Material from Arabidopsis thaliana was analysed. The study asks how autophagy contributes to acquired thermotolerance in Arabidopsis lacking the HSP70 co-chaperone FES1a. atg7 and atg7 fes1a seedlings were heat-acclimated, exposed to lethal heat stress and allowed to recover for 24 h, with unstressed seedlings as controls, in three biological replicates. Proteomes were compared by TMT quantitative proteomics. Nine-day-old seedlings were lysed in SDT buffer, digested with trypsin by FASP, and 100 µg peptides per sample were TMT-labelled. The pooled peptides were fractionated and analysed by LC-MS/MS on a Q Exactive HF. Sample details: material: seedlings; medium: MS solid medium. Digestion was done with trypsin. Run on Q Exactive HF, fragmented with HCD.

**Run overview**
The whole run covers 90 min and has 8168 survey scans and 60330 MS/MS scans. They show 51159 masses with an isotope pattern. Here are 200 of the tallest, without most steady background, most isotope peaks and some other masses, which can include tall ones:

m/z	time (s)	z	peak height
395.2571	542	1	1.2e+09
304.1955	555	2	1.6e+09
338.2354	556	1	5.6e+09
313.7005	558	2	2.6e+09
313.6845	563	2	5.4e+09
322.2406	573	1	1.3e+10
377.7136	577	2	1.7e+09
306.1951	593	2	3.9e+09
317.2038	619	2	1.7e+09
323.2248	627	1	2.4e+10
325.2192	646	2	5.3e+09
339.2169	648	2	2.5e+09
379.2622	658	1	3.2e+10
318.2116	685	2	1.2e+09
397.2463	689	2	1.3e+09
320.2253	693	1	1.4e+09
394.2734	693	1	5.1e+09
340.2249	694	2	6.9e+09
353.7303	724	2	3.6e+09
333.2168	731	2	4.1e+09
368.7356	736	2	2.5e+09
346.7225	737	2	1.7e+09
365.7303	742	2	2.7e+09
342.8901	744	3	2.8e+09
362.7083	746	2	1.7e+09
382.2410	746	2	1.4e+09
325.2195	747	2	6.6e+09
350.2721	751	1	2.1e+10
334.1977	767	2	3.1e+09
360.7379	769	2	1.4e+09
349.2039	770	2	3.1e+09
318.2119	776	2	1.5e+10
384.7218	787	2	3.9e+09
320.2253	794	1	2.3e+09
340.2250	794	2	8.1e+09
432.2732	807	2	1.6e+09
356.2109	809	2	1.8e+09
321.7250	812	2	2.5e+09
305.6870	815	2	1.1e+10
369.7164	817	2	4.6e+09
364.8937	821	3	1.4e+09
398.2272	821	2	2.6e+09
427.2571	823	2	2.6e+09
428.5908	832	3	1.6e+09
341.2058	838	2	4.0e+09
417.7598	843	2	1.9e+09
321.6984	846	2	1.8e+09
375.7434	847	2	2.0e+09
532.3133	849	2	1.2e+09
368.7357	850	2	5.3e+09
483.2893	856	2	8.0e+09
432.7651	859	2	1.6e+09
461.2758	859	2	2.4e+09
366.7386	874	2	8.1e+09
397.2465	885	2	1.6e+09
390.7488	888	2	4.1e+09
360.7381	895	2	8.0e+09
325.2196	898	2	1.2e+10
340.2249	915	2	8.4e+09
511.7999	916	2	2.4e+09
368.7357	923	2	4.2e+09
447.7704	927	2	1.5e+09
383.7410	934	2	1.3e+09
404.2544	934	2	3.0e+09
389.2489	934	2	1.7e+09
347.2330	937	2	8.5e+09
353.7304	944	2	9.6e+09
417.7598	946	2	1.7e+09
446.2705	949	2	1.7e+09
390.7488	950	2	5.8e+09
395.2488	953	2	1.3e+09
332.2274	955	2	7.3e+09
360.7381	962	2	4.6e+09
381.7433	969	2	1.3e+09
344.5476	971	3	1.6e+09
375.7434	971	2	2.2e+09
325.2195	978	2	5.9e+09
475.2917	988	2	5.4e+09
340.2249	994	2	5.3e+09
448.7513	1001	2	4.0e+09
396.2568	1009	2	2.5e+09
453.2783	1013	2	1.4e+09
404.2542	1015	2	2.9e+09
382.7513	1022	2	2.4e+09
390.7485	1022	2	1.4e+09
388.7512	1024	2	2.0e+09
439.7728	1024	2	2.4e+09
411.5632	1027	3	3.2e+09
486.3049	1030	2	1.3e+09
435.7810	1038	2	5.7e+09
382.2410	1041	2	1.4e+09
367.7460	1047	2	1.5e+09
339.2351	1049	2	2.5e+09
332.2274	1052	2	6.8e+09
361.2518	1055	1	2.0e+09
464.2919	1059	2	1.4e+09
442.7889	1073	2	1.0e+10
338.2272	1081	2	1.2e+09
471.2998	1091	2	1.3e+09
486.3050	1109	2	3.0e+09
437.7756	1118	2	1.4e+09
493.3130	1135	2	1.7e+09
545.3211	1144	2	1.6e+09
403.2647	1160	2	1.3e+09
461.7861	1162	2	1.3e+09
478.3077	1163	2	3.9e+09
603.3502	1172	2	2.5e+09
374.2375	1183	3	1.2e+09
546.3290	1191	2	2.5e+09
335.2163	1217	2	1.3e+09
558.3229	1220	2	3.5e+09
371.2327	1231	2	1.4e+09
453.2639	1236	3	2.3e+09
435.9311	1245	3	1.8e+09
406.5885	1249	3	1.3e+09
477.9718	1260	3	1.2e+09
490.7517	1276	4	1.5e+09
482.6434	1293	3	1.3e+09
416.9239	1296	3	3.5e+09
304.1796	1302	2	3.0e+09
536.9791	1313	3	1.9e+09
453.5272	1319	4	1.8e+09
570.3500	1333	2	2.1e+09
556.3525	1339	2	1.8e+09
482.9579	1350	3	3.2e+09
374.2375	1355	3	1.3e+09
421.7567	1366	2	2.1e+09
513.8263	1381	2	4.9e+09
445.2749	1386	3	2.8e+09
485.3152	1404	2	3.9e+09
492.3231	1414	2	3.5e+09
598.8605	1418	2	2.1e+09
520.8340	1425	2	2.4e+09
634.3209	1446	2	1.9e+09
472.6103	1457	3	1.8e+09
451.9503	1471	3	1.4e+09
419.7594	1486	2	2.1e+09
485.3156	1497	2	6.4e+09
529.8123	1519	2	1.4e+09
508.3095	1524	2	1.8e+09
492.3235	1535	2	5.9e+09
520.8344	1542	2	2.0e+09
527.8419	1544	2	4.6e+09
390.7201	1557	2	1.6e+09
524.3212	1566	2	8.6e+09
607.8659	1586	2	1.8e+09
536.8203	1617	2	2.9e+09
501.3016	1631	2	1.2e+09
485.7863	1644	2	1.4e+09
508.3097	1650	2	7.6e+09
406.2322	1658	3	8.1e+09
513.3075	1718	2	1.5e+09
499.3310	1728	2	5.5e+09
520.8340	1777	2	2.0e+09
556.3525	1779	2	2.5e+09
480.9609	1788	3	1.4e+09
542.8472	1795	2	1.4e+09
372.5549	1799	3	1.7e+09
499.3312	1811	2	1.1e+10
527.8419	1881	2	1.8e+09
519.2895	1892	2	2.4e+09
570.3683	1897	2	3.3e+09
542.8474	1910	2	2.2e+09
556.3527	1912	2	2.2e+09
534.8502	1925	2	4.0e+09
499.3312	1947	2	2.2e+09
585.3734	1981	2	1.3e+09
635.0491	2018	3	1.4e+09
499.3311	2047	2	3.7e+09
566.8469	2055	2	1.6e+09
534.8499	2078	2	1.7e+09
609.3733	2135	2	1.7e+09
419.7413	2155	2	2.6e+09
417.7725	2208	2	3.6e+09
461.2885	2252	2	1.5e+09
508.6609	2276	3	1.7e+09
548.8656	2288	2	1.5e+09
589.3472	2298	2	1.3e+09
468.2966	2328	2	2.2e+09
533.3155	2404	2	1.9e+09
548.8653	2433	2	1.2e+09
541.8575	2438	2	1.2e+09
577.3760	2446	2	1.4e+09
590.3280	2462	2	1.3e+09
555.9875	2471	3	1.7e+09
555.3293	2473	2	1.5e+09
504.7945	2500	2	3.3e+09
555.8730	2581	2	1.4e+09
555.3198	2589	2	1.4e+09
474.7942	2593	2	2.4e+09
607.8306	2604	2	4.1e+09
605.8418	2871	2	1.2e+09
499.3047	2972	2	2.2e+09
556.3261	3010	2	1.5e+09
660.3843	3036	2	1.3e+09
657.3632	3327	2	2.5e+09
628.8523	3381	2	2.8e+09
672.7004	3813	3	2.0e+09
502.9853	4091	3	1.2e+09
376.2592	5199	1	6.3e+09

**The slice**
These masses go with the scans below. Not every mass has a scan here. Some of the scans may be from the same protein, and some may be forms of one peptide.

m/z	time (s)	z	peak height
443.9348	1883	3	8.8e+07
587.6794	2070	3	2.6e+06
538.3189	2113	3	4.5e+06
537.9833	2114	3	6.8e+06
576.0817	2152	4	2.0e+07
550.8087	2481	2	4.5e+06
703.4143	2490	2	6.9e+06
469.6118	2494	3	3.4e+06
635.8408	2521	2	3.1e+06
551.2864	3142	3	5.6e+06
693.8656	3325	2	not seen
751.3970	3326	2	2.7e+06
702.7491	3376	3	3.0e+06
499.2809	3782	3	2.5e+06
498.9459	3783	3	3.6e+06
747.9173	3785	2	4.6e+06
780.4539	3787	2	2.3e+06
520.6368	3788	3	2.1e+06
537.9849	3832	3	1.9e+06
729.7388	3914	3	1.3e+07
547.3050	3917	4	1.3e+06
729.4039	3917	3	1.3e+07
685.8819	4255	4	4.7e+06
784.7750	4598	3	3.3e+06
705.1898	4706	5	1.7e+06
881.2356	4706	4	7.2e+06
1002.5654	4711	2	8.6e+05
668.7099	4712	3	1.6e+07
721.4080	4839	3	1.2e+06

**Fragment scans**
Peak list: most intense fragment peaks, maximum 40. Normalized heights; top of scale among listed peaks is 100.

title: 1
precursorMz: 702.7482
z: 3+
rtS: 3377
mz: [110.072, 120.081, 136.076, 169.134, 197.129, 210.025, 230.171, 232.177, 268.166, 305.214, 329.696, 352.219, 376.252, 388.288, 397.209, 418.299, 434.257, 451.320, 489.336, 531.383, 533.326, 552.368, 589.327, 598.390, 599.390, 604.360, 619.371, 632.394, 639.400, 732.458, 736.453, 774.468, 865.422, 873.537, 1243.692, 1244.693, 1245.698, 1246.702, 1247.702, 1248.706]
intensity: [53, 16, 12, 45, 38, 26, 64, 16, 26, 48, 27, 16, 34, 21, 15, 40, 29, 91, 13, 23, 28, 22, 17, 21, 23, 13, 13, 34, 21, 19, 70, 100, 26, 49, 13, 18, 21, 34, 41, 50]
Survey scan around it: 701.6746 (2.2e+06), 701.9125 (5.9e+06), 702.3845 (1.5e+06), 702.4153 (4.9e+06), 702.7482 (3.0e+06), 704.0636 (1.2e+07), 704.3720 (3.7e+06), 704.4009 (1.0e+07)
Peaks accounted for:
451.320 y1 +K(tmtpro)
552.368 y2 +T
639.400 y3 +S
736.453 y4 +P
434.257 b1 +(tmtpro)-E
533.326 b2 +V
632.394 b3 +V
774.468 b5 +AA
873.537 b6 +V
268.166 int AVP
397.209 int PVAE
305.214 cleaved tag
Proposed peptide: (tmtpro)-EVVAAVPVAETPSTK(tmtpro)
Probability: 99%

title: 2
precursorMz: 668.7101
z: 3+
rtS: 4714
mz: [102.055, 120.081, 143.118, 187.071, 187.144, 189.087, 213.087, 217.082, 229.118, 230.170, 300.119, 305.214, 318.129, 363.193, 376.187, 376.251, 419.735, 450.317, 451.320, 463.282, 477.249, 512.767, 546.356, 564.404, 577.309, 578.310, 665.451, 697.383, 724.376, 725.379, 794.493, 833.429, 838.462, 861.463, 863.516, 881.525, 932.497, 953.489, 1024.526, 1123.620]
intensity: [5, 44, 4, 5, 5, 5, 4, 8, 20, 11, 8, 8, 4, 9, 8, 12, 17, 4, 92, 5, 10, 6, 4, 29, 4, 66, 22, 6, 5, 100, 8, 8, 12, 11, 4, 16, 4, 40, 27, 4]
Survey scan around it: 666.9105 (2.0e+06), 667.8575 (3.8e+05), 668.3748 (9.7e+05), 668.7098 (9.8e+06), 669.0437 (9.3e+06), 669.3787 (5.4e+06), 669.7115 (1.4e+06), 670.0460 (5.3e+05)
Peaks accounted for:
451.320 y1 +K(tmtpro)
564.404 y2 +I
665.451 y3 +T
794.493 y4 +E
881.525 y5 +S
376.251 b1 +(tmtpro)-A
463.282 b2 +S
578.310 b3 +D
725.379 b4 +F
838.462 b5 +L
953.489 b6 +D
1024.526 b7 +A
863.516 y5-H2O
697.383 a4
187.071 int DA
189.087 int SE-CO
217.082 int SE
229.118 int LD
300.119 int SET-H2O
318.129 int SET
376.187 int DFL
102.055 Imm-E
120.081 Imm-F
305.214 cleaved tag
Proposed peptide: (tmtpro)-ASDFLDAVSETIK(tmtpro)
Probability: 99%

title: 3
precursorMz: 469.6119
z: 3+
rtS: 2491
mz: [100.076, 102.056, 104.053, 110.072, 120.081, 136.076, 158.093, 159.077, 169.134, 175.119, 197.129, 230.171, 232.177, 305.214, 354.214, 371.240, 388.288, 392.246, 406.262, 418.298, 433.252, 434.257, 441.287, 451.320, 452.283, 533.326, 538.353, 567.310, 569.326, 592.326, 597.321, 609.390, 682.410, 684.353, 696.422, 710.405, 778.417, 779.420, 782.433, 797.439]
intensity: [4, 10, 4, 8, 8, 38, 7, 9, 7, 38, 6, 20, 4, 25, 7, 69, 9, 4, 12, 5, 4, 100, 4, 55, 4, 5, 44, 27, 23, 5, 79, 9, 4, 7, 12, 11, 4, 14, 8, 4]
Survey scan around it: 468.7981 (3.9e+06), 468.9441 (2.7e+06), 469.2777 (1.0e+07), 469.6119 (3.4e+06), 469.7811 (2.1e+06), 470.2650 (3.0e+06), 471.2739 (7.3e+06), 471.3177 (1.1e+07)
Peaks accounted for:
451.320 y1 +K(tmtpro)
538.353 y2 +S
609.390 y3 +A
696.422 y4 +S
434.257 b1 +(tmtpro)-E
597.321 b2 +Y
710.405 b3 +I
797.439 b4 +S
779.420 b4-H2O
406.262 a1
569.326 a2
682.410 a3
159.077 int SA
102.056 Imm-E
136.076 Imm-Y
305.214 cleaved tag
Proposed peptide: (tmtpro)-EYISASK(tmtpro) isolated at M+1
Probability: 99%

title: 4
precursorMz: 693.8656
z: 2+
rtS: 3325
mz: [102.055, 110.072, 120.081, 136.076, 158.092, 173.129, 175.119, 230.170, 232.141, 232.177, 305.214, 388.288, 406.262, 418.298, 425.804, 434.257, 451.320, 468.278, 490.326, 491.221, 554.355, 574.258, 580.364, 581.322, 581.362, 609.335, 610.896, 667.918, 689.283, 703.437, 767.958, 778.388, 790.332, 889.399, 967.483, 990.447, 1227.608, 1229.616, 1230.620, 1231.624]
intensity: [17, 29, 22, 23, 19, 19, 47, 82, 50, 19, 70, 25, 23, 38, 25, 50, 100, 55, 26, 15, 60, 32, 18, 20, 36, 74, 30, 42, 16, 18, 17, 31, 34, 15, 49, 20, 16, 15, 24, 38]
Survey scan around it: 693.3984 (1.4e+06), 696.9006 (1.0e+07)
Peaks accounted for:
175.119 y1 +R
609.335 y5
967.483 y9
778.388 b5
158.092 y1-NH3
120.081 Imm-F
305.214 cleaved tag
Proposed peptide: (tmtpro)-DGSVDLSSFR
Probability: 90%

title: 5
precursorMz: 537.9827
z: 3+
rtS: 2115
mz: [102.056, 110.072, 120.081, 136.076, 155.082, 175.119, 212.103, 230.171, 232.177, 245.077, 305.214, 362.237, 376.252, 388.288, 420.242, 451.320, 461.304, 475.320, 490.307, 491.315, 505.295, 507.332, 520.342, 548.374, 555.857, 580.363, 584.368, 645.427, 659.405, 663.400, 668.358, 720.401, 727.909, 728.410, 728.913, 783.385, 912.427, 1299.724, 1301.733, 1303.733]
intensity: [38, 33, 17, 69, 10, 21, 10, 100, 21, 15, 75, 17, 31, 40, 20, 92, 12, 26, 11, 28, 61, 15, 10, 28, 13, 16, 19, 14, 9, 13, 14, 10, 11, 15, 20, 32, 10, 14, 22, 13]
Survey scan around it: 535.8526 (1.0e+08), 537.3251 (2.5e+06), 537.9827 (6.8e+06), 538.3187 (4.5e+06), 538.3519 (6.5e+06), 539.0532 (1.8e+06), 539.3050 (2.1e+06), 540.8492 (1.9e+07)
Peaks accounted for:
451.320 y1 +K(tmtpro)
548.374 y2 +P
645.427 y3 +P
720.401 b3-NH3
102.056 Imm-E
120.081 Imm-F
305.214 cleaved tag
Proposed peptide: (tmtpro)-ERFETPPK(tmtpro)
Probability: 90%

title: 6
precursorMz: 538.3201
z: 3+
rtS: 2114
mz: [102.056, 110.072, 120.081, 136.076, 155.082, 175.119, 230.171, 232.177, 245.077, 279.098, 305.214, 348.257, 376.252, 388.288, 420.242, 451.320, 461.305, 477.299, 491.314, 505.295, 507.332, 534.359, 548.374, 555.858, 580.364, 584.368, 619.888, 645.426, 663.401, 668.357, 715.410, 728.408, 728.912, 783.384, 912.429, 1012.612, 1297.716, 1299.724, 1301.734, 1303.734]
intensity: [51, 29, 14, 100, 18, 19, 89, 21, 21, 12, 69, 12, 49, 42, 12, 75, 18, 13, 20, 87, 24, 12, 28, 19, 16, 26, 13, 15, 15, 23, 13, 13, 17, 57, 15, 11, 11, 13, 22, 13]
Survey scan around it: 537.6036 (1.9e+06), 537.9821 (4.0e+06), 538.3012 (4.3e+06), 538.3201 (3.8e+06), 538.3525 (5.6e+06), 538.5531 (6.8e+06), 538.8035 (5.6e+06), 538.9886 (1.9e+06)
Peaks accounted for:
451.320 y1 +K(tmtpro)
548.374 y2 +P
645.426 y3 +P
102.056 Imm-E
120.081 Imm-F
305.214 cleaved tag
Proposed peptide: (tmtpro)-ERFETPPK(tmtpro) isolated at M+1
Probability: 35%
Competing matches: (tmtpro)-AVDLIESRLHR - 5%; something else - 60%
Another sequence also explains some of the peaks.

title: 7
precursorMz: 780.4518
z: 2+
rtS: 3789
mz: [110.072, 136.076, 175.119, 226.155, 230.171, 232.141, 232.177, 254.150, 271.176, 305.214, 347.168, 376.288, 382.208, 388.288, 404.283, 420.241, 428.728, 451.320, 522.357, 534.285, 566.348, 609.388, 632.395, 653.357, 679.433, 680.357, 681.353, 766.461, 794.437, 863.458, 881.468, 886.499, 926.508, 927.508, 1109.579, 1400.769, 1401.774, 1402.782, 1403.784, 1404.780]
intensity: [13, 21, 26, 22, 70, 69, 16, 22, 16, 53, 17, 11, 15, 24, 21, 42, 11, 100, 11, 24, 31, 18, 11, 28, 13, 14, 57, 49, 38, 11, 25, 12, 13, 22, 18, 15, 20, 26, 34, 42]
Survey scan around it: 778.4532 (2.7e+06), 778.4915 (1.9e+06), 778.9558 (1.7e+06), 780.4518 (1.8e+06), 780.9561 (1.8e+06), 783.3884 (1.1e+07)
Peaks accounted for:
451.320 y1 +K(tmtpro)
566.348 y2 +D
679.433 y3 +I
766.461 y4 +S
420.241 b1 +(tmtpro)-D
534.285 b2 +N
681.353 b3 +F
794.437 b4 +I
881.468 b5 +S
1109.579 b7 +ID
863.458 b5-H2O
653.357 a3
305.214 cleaved tag
Proposed peptide: (tmtpro)-DNFISIDK(tmtpro)
Probability: 99%

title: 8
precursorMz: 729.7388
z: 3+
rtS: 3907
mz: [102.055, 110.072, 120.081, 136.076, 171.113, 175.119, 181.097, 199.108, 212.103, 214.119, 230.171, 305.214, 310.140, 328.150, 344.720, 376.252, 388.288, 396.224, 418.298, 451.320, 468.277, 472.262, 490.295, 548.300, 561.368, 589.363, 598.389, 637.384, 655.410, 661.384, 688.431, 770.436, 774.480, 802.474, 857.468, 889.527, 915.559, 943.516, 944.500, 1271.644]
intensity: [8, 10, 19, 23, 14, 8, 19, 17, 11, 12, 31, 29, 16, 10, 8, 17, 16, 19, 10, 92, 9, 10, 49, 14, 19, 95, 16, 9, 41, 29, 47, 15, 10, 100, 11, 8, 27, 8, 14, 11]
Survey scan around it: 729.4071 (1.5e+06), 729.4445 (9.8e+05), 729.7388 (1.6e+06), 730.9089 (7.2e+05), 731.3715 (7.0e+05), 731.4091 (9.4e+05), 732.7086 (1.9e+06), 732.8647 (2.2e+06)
Peaks accounted for:
451.320 y1 +K(tmtpro)
598.389 y2 +F
655.410 y3 +G
770.436 y4 +D
857.468 y5 +S
944.500 y6 +S
1271.644 y9 +PTE
376.252 b1 +(tmtpro)-A
490.295 b2 +N
589.363 b3 +V
688.431 b4 +V
802.474 b5 +N
915.559 b6 +I
561.368 a3
774.480 a5
171.113 int PT-CO
181.097 int PT-H2O
199.108 int PT
214.119 int NV
310.140 int PTE-H2O
328.150 int PTE
102.055 Imm-E
120.081 Imm-F
305.214 cleaved tag
Proposed peptide: (tmtpro)-ANVVNIPTESSDGFK(tmtpro) isolated at M+1
Probability: 99%

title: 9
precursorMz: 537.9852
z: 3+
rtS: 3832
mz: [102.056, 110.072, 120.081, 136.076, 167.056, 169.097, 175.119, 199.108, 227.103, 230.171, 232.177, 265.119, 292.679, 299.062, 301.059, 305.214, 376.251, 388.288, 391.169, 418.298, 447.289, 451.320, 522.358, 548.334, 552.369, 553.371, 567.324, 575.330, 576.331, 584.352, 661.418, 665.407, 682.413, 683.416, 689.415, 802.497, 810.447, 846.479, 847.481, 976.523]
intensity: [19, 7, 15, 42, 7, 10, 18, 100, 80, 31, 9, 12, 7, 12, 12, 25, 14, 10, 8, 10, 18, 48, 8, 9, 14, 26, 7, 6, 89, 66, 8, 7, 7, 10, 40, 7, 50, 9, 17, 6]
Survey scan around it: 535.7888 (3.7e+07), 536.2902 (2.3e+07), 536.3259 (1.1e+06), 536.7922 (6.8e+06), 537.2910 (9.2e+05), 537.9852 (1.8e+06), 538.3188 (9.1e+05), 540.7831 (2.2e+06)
Peaks accounted for:
175.119 y1 +R
584.352 y5
292.679 y5++
810.447 y7 +PE
376.251 b1 +(tmtpro)-A
447.289 b2 +A
576.331 b3 +E
689.415 b4 +L
802.497 b5 +L
567.324 y5-NH3
548.334 a3
661.418 a4
102.056 Imm-E
305.214 cleaved tag
Proposed peptide: (tmtpro)-AAELLPEPALQR
Probability: 99%

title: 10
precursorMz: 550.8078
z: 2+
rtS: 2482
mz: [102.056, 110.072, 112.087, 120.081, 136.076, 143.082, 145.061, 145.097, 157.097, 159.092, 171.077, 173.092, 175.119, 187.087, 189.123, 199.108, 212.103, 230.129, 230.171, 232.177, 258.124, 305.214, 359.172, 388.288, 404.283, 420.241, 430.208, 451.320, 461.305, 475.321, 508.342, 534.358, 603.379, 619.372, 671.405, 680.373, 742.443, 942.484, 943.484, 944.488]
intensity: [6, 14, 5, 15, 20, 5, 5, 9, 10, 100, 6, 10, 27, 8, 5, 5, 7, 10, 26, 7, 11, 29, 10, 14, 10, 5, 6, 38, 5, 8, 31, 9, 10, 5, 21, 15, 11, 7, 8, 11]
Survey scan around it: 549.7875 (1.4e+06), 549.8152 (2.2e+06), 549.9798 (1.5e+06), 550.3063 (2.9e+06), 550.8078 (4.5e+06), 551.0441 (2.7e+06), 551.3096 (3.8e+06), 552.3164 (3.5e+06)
Peaks accounted for:
451.320 y1 +K(tmtpro)
508.342 y2 +G
671.405 y3 +Y
742.443 y4 +A
173.092 b2 +TA
359.172 b3 +W
430.208 b4 +A
145.097 a2
230.129 int AW-CO
258.124 int AW
136.076 Imm-Y
159.092 Imm-W
305.214 cleaved tag
Proposed peptide: TAWAYGK(tmtpro)
Probability: 98%

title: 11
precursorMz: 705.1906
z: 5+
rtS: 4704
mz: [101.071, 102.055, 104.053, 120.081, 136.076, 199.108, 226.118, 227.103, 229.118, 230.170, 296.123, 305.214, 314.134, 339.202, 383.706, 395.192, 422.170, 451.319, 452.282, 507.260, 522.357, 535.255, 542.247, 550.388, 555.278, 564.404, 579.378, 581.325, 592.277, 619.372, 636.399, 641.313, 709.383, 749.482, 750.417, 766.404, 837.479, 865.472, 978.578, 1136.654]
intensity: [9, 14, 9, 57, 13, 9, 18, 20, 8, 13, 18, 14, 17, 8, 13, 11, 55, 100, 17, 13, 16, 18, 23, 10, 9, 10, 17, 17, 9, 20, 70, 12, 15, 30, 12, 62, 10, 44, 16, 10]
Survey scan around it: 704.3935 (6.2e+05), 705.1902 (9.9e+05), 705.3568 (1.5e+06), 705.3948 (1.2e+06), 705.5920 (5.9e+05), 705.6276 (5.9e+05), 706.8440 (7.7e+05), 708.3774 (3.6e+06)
Peaks accounted for:
451.319 y1 +K(tmtpro)
579.378 y2 +Q
636.399 y3 +G
749.482 y4 +L
452.282 b1 +(tmtpro)-F
581.325 b2 +E
709.383 b3 +Q
766.404 b4 +G
865.472 b5 +V
619.372 y3-NH3
837.479 a5
199.108 int TP
226.118 int PQ
227.103 int PE
229.118 int VE
296.123 int PES-H2O
314.134 int PES
339.202 int PQL
542.247 int PESVE
555.278 int PQLTD
641.313 int PESVEV
101.071 Imm-Q
102.055 Imm-E
120.081 Imm-F
305.214 cleaved tag
Proposed peptide: (tmtpro)-FEQGVIGTPQLTDSIEIPESVEVLGQK(tmtpro)
Probability: 90%

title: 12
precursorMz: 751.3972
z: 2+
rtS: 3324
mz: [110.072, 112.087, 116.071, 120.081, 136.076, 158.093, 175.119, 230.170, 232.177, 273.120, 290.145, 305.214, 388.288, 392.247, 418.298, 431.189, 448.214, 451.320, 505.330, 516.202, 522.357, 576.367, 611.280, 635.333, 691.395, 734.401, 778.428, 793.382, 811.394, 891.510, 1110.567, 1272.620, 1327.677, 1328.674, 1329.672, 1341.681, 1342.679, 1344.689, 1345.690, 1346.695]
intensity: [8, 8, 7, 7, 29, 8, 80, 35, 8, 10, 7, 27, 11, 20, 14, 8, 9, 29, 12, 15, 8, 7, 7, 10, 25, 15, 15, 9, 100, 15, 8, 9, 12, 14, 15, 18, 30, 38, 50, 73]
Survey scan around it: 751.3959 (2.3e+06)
Peaks accounted for:
175.119 y1 +R
290.145 y2 +D
448.214 y4 +GT
611.280 y5 +Y
811.394 y7 +SL
392.247 b1 +(tmtpro)-S
505.330 b2 +L
576.367 b3 +A
691.395 b4 +D
778.428 b5 +S
891.510 b6 +L
1327.677 b10
158.093 y1-NH3
273.120 y2-NH3
431.189 y4-NH3
793.382 y7-H2O
112.087 Imm-R-NH3
136.076 Imm-Y
305.214 cleaved tag
1328.674 b10 iso1
1329.672 b10 iso2
Proposed peptide: (tmtpro)-SLADSLYGTDR
Probability: 99%

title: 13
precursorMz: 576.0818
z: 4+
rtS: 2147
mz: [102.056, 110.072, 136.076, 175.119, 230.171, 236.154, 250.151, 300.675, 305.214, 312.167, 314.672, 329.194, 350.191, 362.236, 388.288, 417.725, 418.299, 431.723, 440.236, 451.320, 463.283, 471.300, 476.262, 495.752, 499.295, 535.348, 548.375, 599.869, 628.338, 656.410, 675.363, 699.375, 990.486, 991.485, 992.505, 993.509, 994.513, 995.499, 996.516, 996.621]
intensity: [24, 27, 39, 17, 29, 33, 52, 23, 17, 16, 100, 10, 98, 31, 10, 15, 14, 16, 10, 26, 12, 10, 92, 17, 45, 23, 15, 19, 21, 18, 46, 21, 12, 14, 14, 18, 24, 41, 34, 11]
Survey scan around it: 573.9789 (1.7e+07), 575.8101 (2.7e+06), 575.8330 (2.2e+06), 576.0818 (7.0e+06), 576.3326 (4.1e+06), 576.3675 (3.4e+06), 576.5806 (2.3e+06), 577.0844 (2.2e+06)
Peaks accounted for:
451.320 y1 +K(tmtpro)
535.348 y4++ +GEK(tmtpro)
599.869 y5++ +E
656.410 y6++ +L
362.236 b1 +(tmtpro)-G
499.295 b2 +H
250.151 b2++
628.338 b3 +E
314.672 b3++
699.375 b4 +A
350.191 b4++
431.723 b5++ +Y
495.752 b6++ +Q
471.300 a2
102.056 Imm-E
110.072 Imm-H
136.076 Imm-Y
305.214 cleaved tag
Proposed peptide: (tmtpro)-GHEAYQLEGEK(tmtpro)K(tmtpro)
Probability: 99%

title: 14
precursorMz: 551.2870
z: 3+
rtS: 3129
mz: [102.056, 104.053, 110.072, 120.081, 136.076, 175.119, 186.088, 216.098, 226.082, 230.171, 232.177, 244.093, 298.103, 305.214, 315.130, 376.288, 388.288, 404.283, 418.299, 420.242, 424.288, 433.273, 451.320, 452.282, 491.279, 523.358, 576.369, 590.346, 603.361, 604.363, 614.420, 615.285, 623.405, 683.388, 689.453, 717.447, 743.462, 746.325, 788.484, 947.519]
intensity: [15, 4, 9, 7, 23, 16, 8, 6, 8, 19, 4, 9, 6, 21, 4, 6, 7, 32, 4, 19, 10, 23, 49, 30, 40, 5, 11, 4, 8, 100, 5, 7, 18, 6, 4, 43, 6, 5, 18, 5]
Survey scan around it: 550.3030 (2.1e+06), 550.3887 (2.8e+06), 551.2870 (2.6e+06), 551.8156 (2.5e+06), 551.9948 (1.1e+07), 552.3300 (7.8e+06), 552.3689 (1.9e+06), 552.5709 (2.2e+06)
Peaks accounted for:
175.119 y1 +R
615.285 y5
746.325 y6 +M
404.283 b1 +(tmtpro)-V
614.420 b3 +PL
743.462 b4 +E
376.288 a1
102.056 Imm-E
104.053 Imm-M
110.072 Imm-H
136.076 Imm-Y
305.214 cleaved tag
Proposed peptide: (tmtpro)-VPLEYMSHTDR
Probability: 90%

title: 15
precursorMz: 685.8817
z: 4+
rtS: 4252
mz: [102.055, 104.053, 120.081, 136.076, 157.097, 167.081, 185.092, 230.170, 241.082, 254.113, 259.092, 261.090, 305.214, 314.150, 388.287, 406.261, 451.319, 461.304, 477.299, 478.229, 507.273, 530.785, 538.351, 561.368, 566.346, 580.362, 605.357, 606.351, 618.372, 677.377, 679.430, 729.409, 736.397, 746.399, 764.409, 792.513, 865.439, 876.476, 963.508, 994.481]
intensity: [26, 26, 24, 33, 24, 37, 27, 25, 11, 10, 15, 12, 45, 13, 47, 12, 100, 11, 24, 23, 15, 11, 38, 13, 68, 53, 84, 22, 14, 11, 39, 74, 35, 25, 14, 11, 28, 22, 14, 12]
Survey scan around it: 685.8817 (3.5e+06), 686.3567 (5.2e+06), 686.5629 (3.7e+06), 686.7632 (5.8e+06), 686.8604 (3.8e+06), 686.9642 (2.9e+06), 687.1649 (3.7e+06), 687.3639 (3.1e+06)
Peaks accounted for:
451.319 y1 +K(tmtpro)
580.362 y2 +E
679.430 y3 +V
792.513 y4 +L
406.261 b1 +(tmtpro)-T
477.299 b2 +A
605.357 b3 +Q
736.397 b4 +M
865.439 b5 +E
994.481 b6 +E
102.055 Imm-E
104.053 Imm-M
136.076 Imm-Y
305.214 cleaved tag
Proposed peptide: (tmtpro)-TAQMEEETYK(tmtpro)QLVEK(tmtpro) isolated at M+1
Probability: 95%

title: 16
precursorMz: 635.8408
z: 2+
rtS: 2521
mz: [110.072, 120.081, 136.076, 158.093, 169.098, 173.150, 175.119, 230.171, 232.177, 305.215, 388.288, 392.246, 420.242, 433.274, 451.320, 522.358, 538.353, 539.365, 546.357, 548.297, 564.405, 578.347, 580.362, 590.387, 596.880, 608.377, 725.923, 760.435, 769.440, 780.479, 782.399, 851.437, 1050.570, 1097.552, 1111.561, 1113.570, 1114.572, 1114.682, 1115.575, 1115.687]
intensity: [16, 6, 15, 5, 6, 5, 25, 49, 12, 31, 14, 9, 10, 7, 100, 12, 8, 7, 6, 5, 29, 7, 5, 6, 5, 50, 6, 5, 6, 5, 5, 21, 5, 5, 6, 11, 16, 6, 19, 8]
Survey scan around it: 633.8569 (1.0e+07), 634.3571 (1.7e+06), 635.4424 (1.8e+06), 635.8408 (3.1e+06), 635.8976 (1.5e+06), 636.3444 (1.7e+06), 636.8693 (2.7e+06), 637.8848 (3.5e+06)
Peaks accounted for:
175.119 y1 +R
851.437 y7
420.242 b1 +(tmtpro)-D
548.297 b2 +Q
782.399 b4 +FS
158.093 y1-NH3
392.246 a1
120.081 Imm-F
305.215 cleaved tag
Proposed peptide: (tmtpro)-DQFSLSNR
Probability: 90%

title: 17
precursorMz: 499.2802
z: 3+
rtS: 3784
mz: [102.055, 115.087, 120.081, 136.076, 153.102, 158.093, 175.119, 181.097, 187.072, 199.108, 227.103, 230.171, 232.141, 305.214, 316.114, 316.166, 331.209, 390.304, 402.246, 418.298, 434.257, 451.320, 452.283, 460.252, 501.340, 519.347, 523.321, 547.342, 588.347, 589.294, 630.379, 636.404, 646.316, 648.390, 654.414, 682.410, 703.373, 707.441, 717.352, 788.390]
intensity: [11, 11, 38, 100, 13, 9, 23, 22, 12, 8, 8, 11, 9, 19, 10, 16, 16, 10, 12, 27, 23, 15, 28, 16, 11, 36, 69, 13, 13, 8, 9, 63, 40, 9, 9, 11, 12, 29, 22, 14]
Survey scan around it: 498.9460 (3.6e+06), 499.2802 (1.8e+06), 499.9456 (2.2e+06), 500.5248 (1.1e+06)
Peaks accounted for:
175.119 y1 +R
232.141 y2 +G
331.209 y3 +V
460.252 y4 +E
589.294 y5 +E
646.316 y6 +G
717.352 y7 +A
788.390 y8 +A
452.283 b1 +(tmtpro)-F
523.321 b2 +A
636.404 b3 +L
707.441 b4 +A
158.093 y1-NH3
187.072 int GE
316.114 int GEE
102.055 Imm-E
120.081 Imm-F
305.214 cleaved tag
Proposed peptide: (tmtpro)-FALAAAGEEVGR isolated at M+1
Probability: 99%

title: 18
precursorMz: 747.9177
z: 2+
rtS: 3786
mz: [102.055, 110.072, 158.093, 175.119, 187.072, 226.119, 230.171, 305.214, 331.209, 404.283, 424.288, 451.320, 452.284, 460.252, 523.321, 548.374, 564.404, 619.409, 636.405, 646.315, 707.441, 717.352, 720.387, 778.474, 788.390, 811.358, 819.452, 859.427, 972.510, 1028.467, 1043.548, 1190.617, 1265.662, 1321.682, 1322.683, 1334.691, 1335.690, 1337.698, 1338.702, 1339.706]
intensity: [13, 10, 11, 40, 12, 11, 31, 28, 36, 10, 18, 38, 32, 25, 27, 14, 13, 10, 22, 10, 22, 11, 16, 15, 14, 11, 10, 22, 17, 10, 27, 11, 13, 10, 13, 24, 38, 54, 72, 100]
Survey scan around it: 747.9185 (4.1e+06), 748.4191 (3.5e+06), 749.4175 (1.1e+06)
Peaks accounted for:
175.119 y1 +R
331.209 y3 +VG
460.252 y4 +E
646.315 y6 +GE
717.352 y7 +A
788.390 y8 +A
859.427 y9 +A
972.510 y10 +L
1043.548 y11 +A
452.284 b1 +(tmtpro)-F
523.321 b2 +A
636.405 b3 +L
707.441 b4 +A
778.474 b5 +A
158.093 y1-NH3
424.288 a1
102.055 Imm-E
305.214 cleaved tag
Proposed peptide: (tmtpro)-FALAAAGEEVGR
Probability: 99%

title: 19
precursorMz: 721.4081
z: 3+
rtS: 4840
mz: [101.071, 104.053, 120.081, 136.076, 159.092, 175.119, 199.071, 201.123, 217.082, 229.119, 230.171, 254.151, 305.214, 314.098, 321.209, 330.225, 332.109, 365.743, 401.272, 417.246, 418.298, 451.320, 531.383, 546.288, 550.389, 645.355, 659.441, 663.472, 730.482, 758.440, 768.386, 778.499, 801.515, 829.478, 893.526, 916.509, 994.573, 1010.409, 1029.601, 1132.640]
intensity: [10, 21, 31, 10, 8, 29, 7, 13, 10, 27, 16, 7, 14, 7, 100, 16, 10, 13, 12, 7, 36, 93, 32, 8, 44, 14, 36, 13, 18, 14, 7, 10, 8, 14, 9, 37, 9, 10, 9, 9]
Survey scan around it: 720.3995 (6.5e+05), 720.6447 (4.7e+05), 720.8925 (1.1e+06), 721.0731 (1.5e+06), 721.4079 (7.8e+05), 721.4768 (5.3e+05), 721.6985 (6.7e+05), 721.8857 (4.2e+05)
Peaks accounted for:
175.119 y1 +R
417.246 y3 +IE
546.288 y4 +E
645.355 y5 +V
758.440 y6 +L
829.478 y7 +A
916.509 y8 +S
1029.601 y9 +I
418.298 b1 +(tmtpro)-I
531.383 b2 +L
659.441 b3 +Q
730.482 b4 +A
801.515 b5 +A
314.098 int DTD-H2O
332.109 int DTD
101.071 Imm-Q
305.214 cleaved tag
Proposed peptide: (tmtpro)-ILQAADTDISALVEIER isolated at M+1
Probability: 99%

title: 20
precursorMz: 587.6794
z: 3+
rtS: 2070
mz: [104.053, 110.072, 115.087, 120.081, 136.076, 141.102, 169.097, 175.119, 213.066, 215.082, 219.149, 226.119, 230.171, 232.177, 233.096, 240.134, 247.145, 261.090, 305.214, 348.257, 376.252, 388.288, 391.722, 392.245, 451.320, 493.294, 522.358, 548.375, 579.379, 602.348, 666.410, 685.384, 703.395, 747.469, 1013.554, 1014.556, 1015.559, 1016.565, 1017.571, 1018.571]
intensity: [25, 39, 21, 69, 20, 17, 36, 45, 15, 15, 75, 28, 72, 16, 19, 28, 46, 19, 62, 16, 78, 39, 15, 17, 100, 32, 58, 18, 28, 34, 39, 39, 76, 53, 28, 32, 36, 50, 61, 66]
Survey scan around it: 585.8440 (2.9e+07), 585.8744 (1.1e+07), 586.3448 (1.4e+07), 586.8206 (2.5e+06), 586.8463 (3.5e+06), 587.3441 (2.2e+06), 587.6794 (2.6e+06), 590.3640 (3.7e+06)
Peaks accounted for:
522.358 y2 +K(tmtpro)A
747.469 y4 +PQ
376.252 b1 +(tmtpro)-A
602.348 b3 +PE
703.395 b4 +T
1013.554 b8
685.384 b4-H2O
348.257 a1
240.134 int PAA
305.214 cleaved tag
1014.556 b8 iso1
1015.559 b8 iso2
Proposed peptide: (tmtpro)-APETPAAAPQK(tmtpro)A isolated at M+1
Probability: 85%
Competing matches: something else - 15%

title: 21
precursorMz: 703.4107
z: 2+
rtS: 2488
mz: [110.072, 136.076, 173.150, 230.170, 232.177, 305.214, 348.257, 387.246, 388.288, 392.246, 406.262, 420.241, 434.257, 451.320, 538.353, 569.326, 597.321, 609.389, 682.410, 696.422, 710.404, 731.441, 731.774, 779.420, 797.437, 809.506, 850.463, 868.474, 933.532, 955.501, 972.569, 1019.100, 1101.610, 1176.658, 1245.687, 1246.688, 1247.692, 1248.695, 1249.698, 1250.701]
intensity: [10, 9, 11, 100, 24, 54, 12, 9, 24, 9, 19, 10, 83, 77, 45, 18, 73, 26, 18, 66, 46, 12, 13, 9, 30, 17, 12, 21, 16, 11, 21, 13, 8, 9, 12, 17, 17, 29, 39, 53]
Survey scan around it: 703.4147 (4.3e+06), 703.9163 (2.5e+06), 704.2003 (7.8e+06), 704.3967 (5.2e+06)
Peaks accounted for:
451.320 y1 +K(tmtpro)
538.353 y2 +S
609.389 y3 +A
696.422 y4 +S
809.506 y5 +I
972.569 y6 +Y
434.257 b1 +(tmtpro)-E
597.321 b2 +Y
710.404 b3 +I
797.437 b4 +S
868.474 b5 +A
955.501 b6 +S
779.420 b4-H2O
850.463 b5-H2O
406.262 a1
569.326 a2
682.410 a3
136.076 Imm-Y
305.214 cleaved tag
Proposed peptide: (tmtpro)-EYISASK(tmtpro)
Probability: 99%

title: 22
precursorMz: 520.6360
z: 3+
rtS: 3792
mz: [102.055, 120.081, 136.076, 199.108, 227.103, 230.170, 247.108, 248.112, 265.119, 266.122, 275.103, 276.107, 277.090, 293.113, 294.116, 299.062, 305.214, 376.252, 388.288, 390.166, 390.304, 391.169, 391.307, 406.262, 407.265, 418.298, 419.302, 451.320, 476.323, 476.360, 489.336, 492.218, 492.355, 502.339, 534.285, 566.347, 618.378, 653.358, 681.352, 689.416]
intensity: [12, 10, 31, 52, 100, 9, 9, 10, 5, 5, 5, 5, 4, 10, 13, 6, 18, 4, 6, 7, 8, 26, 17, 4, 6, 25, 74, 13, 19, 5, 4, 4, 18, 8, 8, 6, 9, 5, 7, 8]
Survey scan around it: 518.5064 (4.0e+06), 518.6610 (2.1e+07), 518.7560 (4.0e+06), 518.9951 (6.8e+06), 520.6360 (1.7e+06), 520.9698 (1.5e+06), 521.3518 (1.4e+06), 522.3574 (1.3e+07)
Same neutral mass as scan 7, at another charge and at about the same time. The peaks in common include that scan's b2, b3, y1 and y2.
Peaks accounted for:
451.320 y1 +K(tmtpro)
566.347 y2 +D
534.285 b2 +(tmtpro)-DN
681.352 b3 +F
653.358 a3
120.081 Imm-F
305.214 cleaved tag
Proposed peptide: (tmtpro)-DNFISIDK(tmtpro)
Probability: 90%

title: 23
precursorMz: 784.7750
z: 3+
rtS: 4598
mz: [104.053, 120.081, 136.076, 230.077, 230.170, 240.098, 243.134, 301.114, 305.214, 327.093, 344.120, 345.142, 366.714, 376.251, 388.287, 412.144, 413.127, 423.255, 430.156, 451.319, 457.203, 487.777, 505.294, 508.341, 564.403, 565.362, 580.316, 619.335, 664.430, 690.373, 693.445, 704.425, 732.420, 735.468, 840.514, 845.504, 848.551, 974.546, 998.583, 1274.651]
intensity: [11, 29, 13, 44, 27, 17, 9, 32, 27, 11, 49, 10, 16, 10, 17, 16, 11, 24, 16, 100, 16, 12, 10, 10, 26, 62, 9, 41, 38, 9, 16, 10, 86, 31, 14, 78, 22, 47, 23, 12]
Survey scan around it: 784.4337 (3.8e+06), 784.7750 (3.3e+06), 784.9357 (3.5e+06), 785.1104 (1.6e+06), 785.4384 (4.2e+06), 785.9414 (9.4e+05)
Peaks accounted for:
451.319 y1 +K(tmtpro)
565.362 y2 +N
664.430 y3 +V
735.468 y4 +A
848.551 y5 +L
376.251 b1 +(tmtpro)-A
505.294 b2 +E
619.335 b3 +N
732.420 b4 +L
845.504 b5 +L
974.546 b6 +E
1274.651 b9 +QGD
704.425 a4
243.134 int LE
301.114 int QGD
430.156 int EQGD
104.053 Imm-M
305.214 cleaved tag
Proposed peptide: (tmtpro)-AENLLEQGDMVLAVNK(tmtpro)
Probability: 99%

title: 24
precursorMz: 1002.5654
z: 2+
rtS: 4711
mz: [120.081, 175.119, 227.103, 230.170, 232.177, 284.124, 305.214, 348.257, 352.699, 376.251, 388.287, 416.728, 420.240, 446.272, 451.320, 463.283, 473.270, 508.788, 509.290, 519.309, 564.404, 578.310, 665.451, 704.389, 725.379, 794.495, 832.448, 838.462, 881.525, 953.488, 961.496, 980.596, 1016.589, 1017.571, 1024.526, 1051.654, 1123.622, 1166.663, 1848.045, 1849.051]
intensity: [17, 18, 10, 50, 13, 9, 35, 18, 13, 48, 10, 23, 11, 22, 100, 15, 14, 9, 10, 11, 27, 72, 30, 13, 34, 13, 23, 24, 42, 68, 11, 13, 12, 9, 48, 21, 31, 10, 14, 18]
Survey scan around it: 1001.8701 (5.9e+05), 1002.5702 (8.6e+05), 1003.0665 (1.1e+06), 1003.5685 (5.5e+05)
Same neutral mass as scan 2, at another charge and at about the same time. Shared peaks include scan 2's b5, b6, b7, y1, y2, y3, y4 and y5.
Peaks accounted for:
451.320 y1 +K(tmtpro)
564.404 y2 +I
665.451 y3 +T
794.495 y4 +E
881.525 y5 +S
980.596 y6 +V
1166.663 y8 +DA
376.251 b1 +(tmtpro)-A
463.283 b2 +S
578.310 b3 +D
725.379 b4 +F
838.462 b5 +L
953.488 b6 +D
1024.526 b7 +A
348.257 a1
120.081 Imm-F
305.214 cleaved tag
Proposed peptide: (tmtpro)-ASDFLDAVSETIK(tmtpro)
Probability: 99%

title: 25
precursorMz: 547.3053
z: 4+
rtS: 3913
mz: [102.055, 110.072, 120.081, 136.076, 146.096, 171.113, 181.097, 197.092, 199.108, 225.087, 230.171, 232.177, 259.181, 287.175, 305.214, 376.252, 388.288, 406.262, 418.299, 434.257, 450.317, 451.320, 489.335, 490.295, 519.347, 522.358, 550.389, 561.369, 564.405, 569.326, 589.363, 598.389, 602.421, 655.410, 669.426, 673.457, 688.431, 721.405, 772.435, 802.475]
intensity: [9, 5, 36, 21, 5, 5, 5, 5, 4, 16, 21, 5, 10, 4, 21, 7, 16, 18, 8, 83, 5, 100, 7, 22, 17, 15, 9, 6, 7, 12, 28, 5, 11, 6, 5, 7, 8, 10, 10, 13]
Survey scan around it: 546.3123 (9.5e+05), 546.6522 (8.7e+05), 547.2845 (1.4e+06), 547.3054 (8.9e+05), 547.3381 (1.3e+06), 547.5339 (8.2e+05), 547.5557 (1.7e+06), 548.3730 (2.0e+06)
Peaks accounted for:
451.320 y1 +K(tmtpro)
598.389 y2 +F
655.410 y3 +G
376.252 b1 +(tmtpro)-A
490.295 b2 +N
589.363 b3 +V
688.431 b4 +V
802.475 b5 +N
561.369 a3
102.055 Imm-E
120.081 Imm-F
305.214 cleaved tag
Proposed peptide: (tmtpro)-ANVVNIPTESSDGFK(tmtpro)
Probability: 99%

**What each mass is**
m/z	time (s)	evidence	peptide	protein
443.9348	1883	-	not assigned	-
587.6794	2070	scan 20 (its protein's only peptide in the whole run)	(tmtpro)-APETPAAAPQK(tmtpro)A isolated at M+1	PCAP2 (rests on one peptide)
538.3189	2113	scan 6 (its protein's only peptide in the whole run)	(tmtpro)-ERFETPPK(tmtpro) isolated at M+1 (only a guess)	COQ6, if the peptide is right (rests on one peptide)
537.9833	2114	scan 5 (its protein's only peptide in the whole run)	(tmtpro)-ERFETPPK(tmtpro)	COQ6 (rests on one peptide)
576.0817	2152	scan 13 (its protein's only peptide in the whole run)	(tmtpro)-GHEAYQLEGEK(tmtpro)K(tmtpro)	MURE (rests on one peptide)
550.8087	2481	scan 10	TAWAYGK(tmtpro)	MMT1
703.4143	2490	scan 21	(tmtpro)-EYISASK(tmtpro)	SEC6
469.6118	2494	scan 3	(tmtpro)-EYISASK(tmtpro) isolated at M+1	SEC6
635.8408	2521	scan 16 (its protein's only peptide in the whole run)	(tmtpro)-DQFSLSNR	hypothetical protein (A0A178W5B6) (rests on one peptide)
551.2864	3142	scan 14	(tmtpro)-VPLEYMSHTDR	DEGP7
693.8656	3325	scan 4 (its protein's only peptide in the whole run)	(tmtpro)-DGSVDLSSFR	TENA_E (rests on one peptide)
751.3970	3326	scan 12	(tmtpro)-SLADSLYGTDR	PAP1
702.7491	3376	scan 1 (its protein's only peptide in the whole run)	(tmtpro)-EVVAAVPVAETPSTK(tmtpro)	PCAP2 (rests on one peptide)
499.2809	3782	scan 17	(tmtpro)-FALAAAGEEVGR isolated at M+1	SEC6
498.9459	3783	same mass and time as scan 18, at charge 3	(tmtpro)-FALAAAGEEVGR	SEC6
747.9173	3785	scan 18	(tmtpro)-FALAAAGEEVGR	SEC6
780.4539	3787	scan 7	(tmtpro)-DNFISIDK(tmtpro)	SEC6
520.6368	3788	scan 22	(tmtpro)-DNFISIDK(tmtpro)	SEC6
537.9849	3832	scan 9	(tmtpro)-AAELLPEPALQR	DEGP7
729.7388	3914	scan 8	(tmtpro)-ANVVNIPTESSDGFK(tmtpro) isolated at M+1	MMT1
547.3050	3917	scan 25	(tmtpro)-ANVVNIPTESSDGFK(tmtpro)	MMT1
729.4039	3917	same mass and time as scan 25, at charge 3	(tmtpro)-ANVVNIPTESSDGFK(tmtpro)	MMT1
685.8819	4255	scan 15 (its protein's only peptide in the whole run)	(tmtpro)-TAQMEEETYK(tmtpro)QLVEK(tmtpro) isolated at M+1	TIL (rests on one peptide)
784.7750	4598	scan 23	(tmtpro)-AENLLEQGDMVLAVNK(tmtpro)	DEGP7
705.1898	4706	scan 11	(tmtpro)-FEQGVIGTPQLTDSIEIPESVEVLGQK(tmtpro)	PAP1
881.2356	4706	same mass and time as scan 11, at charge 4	(tmtpro)-FEQGVIGTPQLTDSIEIPESVEVLGQK(tmtpro)	PAP1
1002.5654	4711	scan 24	(tmtpro)-ASDFLDAVSETIK(tmtpro)	MMT1
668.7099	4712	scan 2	(tmtpro)-ASDFLDAVSETIK(tmtpro)	MMT1
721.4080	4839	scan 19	(tmtpro)-ILQAADTDISALVEIER isolated at M+1	MMT1

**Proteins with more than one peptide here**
- Scans 1 and 20: 2 peptides of Plasma membrane-associated cation-binding protein 2 (PCAP2, Q9LU05). These scans cover residues 130-144 and 157-168 of its 168 residues.
- Scans 2, 8, 10, 19, 24 and 25: 4 peptides of Methionine S-methyltransferase (MMT1, Q9LTB2). These scans cover residues 302-318, 340-346, 795-809 and 949-961 of its 1071 residues.
- Scans 3, 7, 17, 18, 21 and 22: 3 peptides of Exocyst complex component SEC6 (SEC6, Q94AI6). These scans cover residues 79-86, 157-168 and 644-650 of its 752 residues.
- Scans 9, 14 and 23: 3 peptides of Protease Do-like 7 (DEGP7, Q8RY22). These scans cover residues 452-462, 716-727 and 905-920 of its 1097 residues.
- Scans 11 and 12: 2 peptides of Probable plastid-lipid-associated protein 1, chloroplastic (PAP1, O81439). These scans cover residues 97-107 and 217-243 of its 318 residues.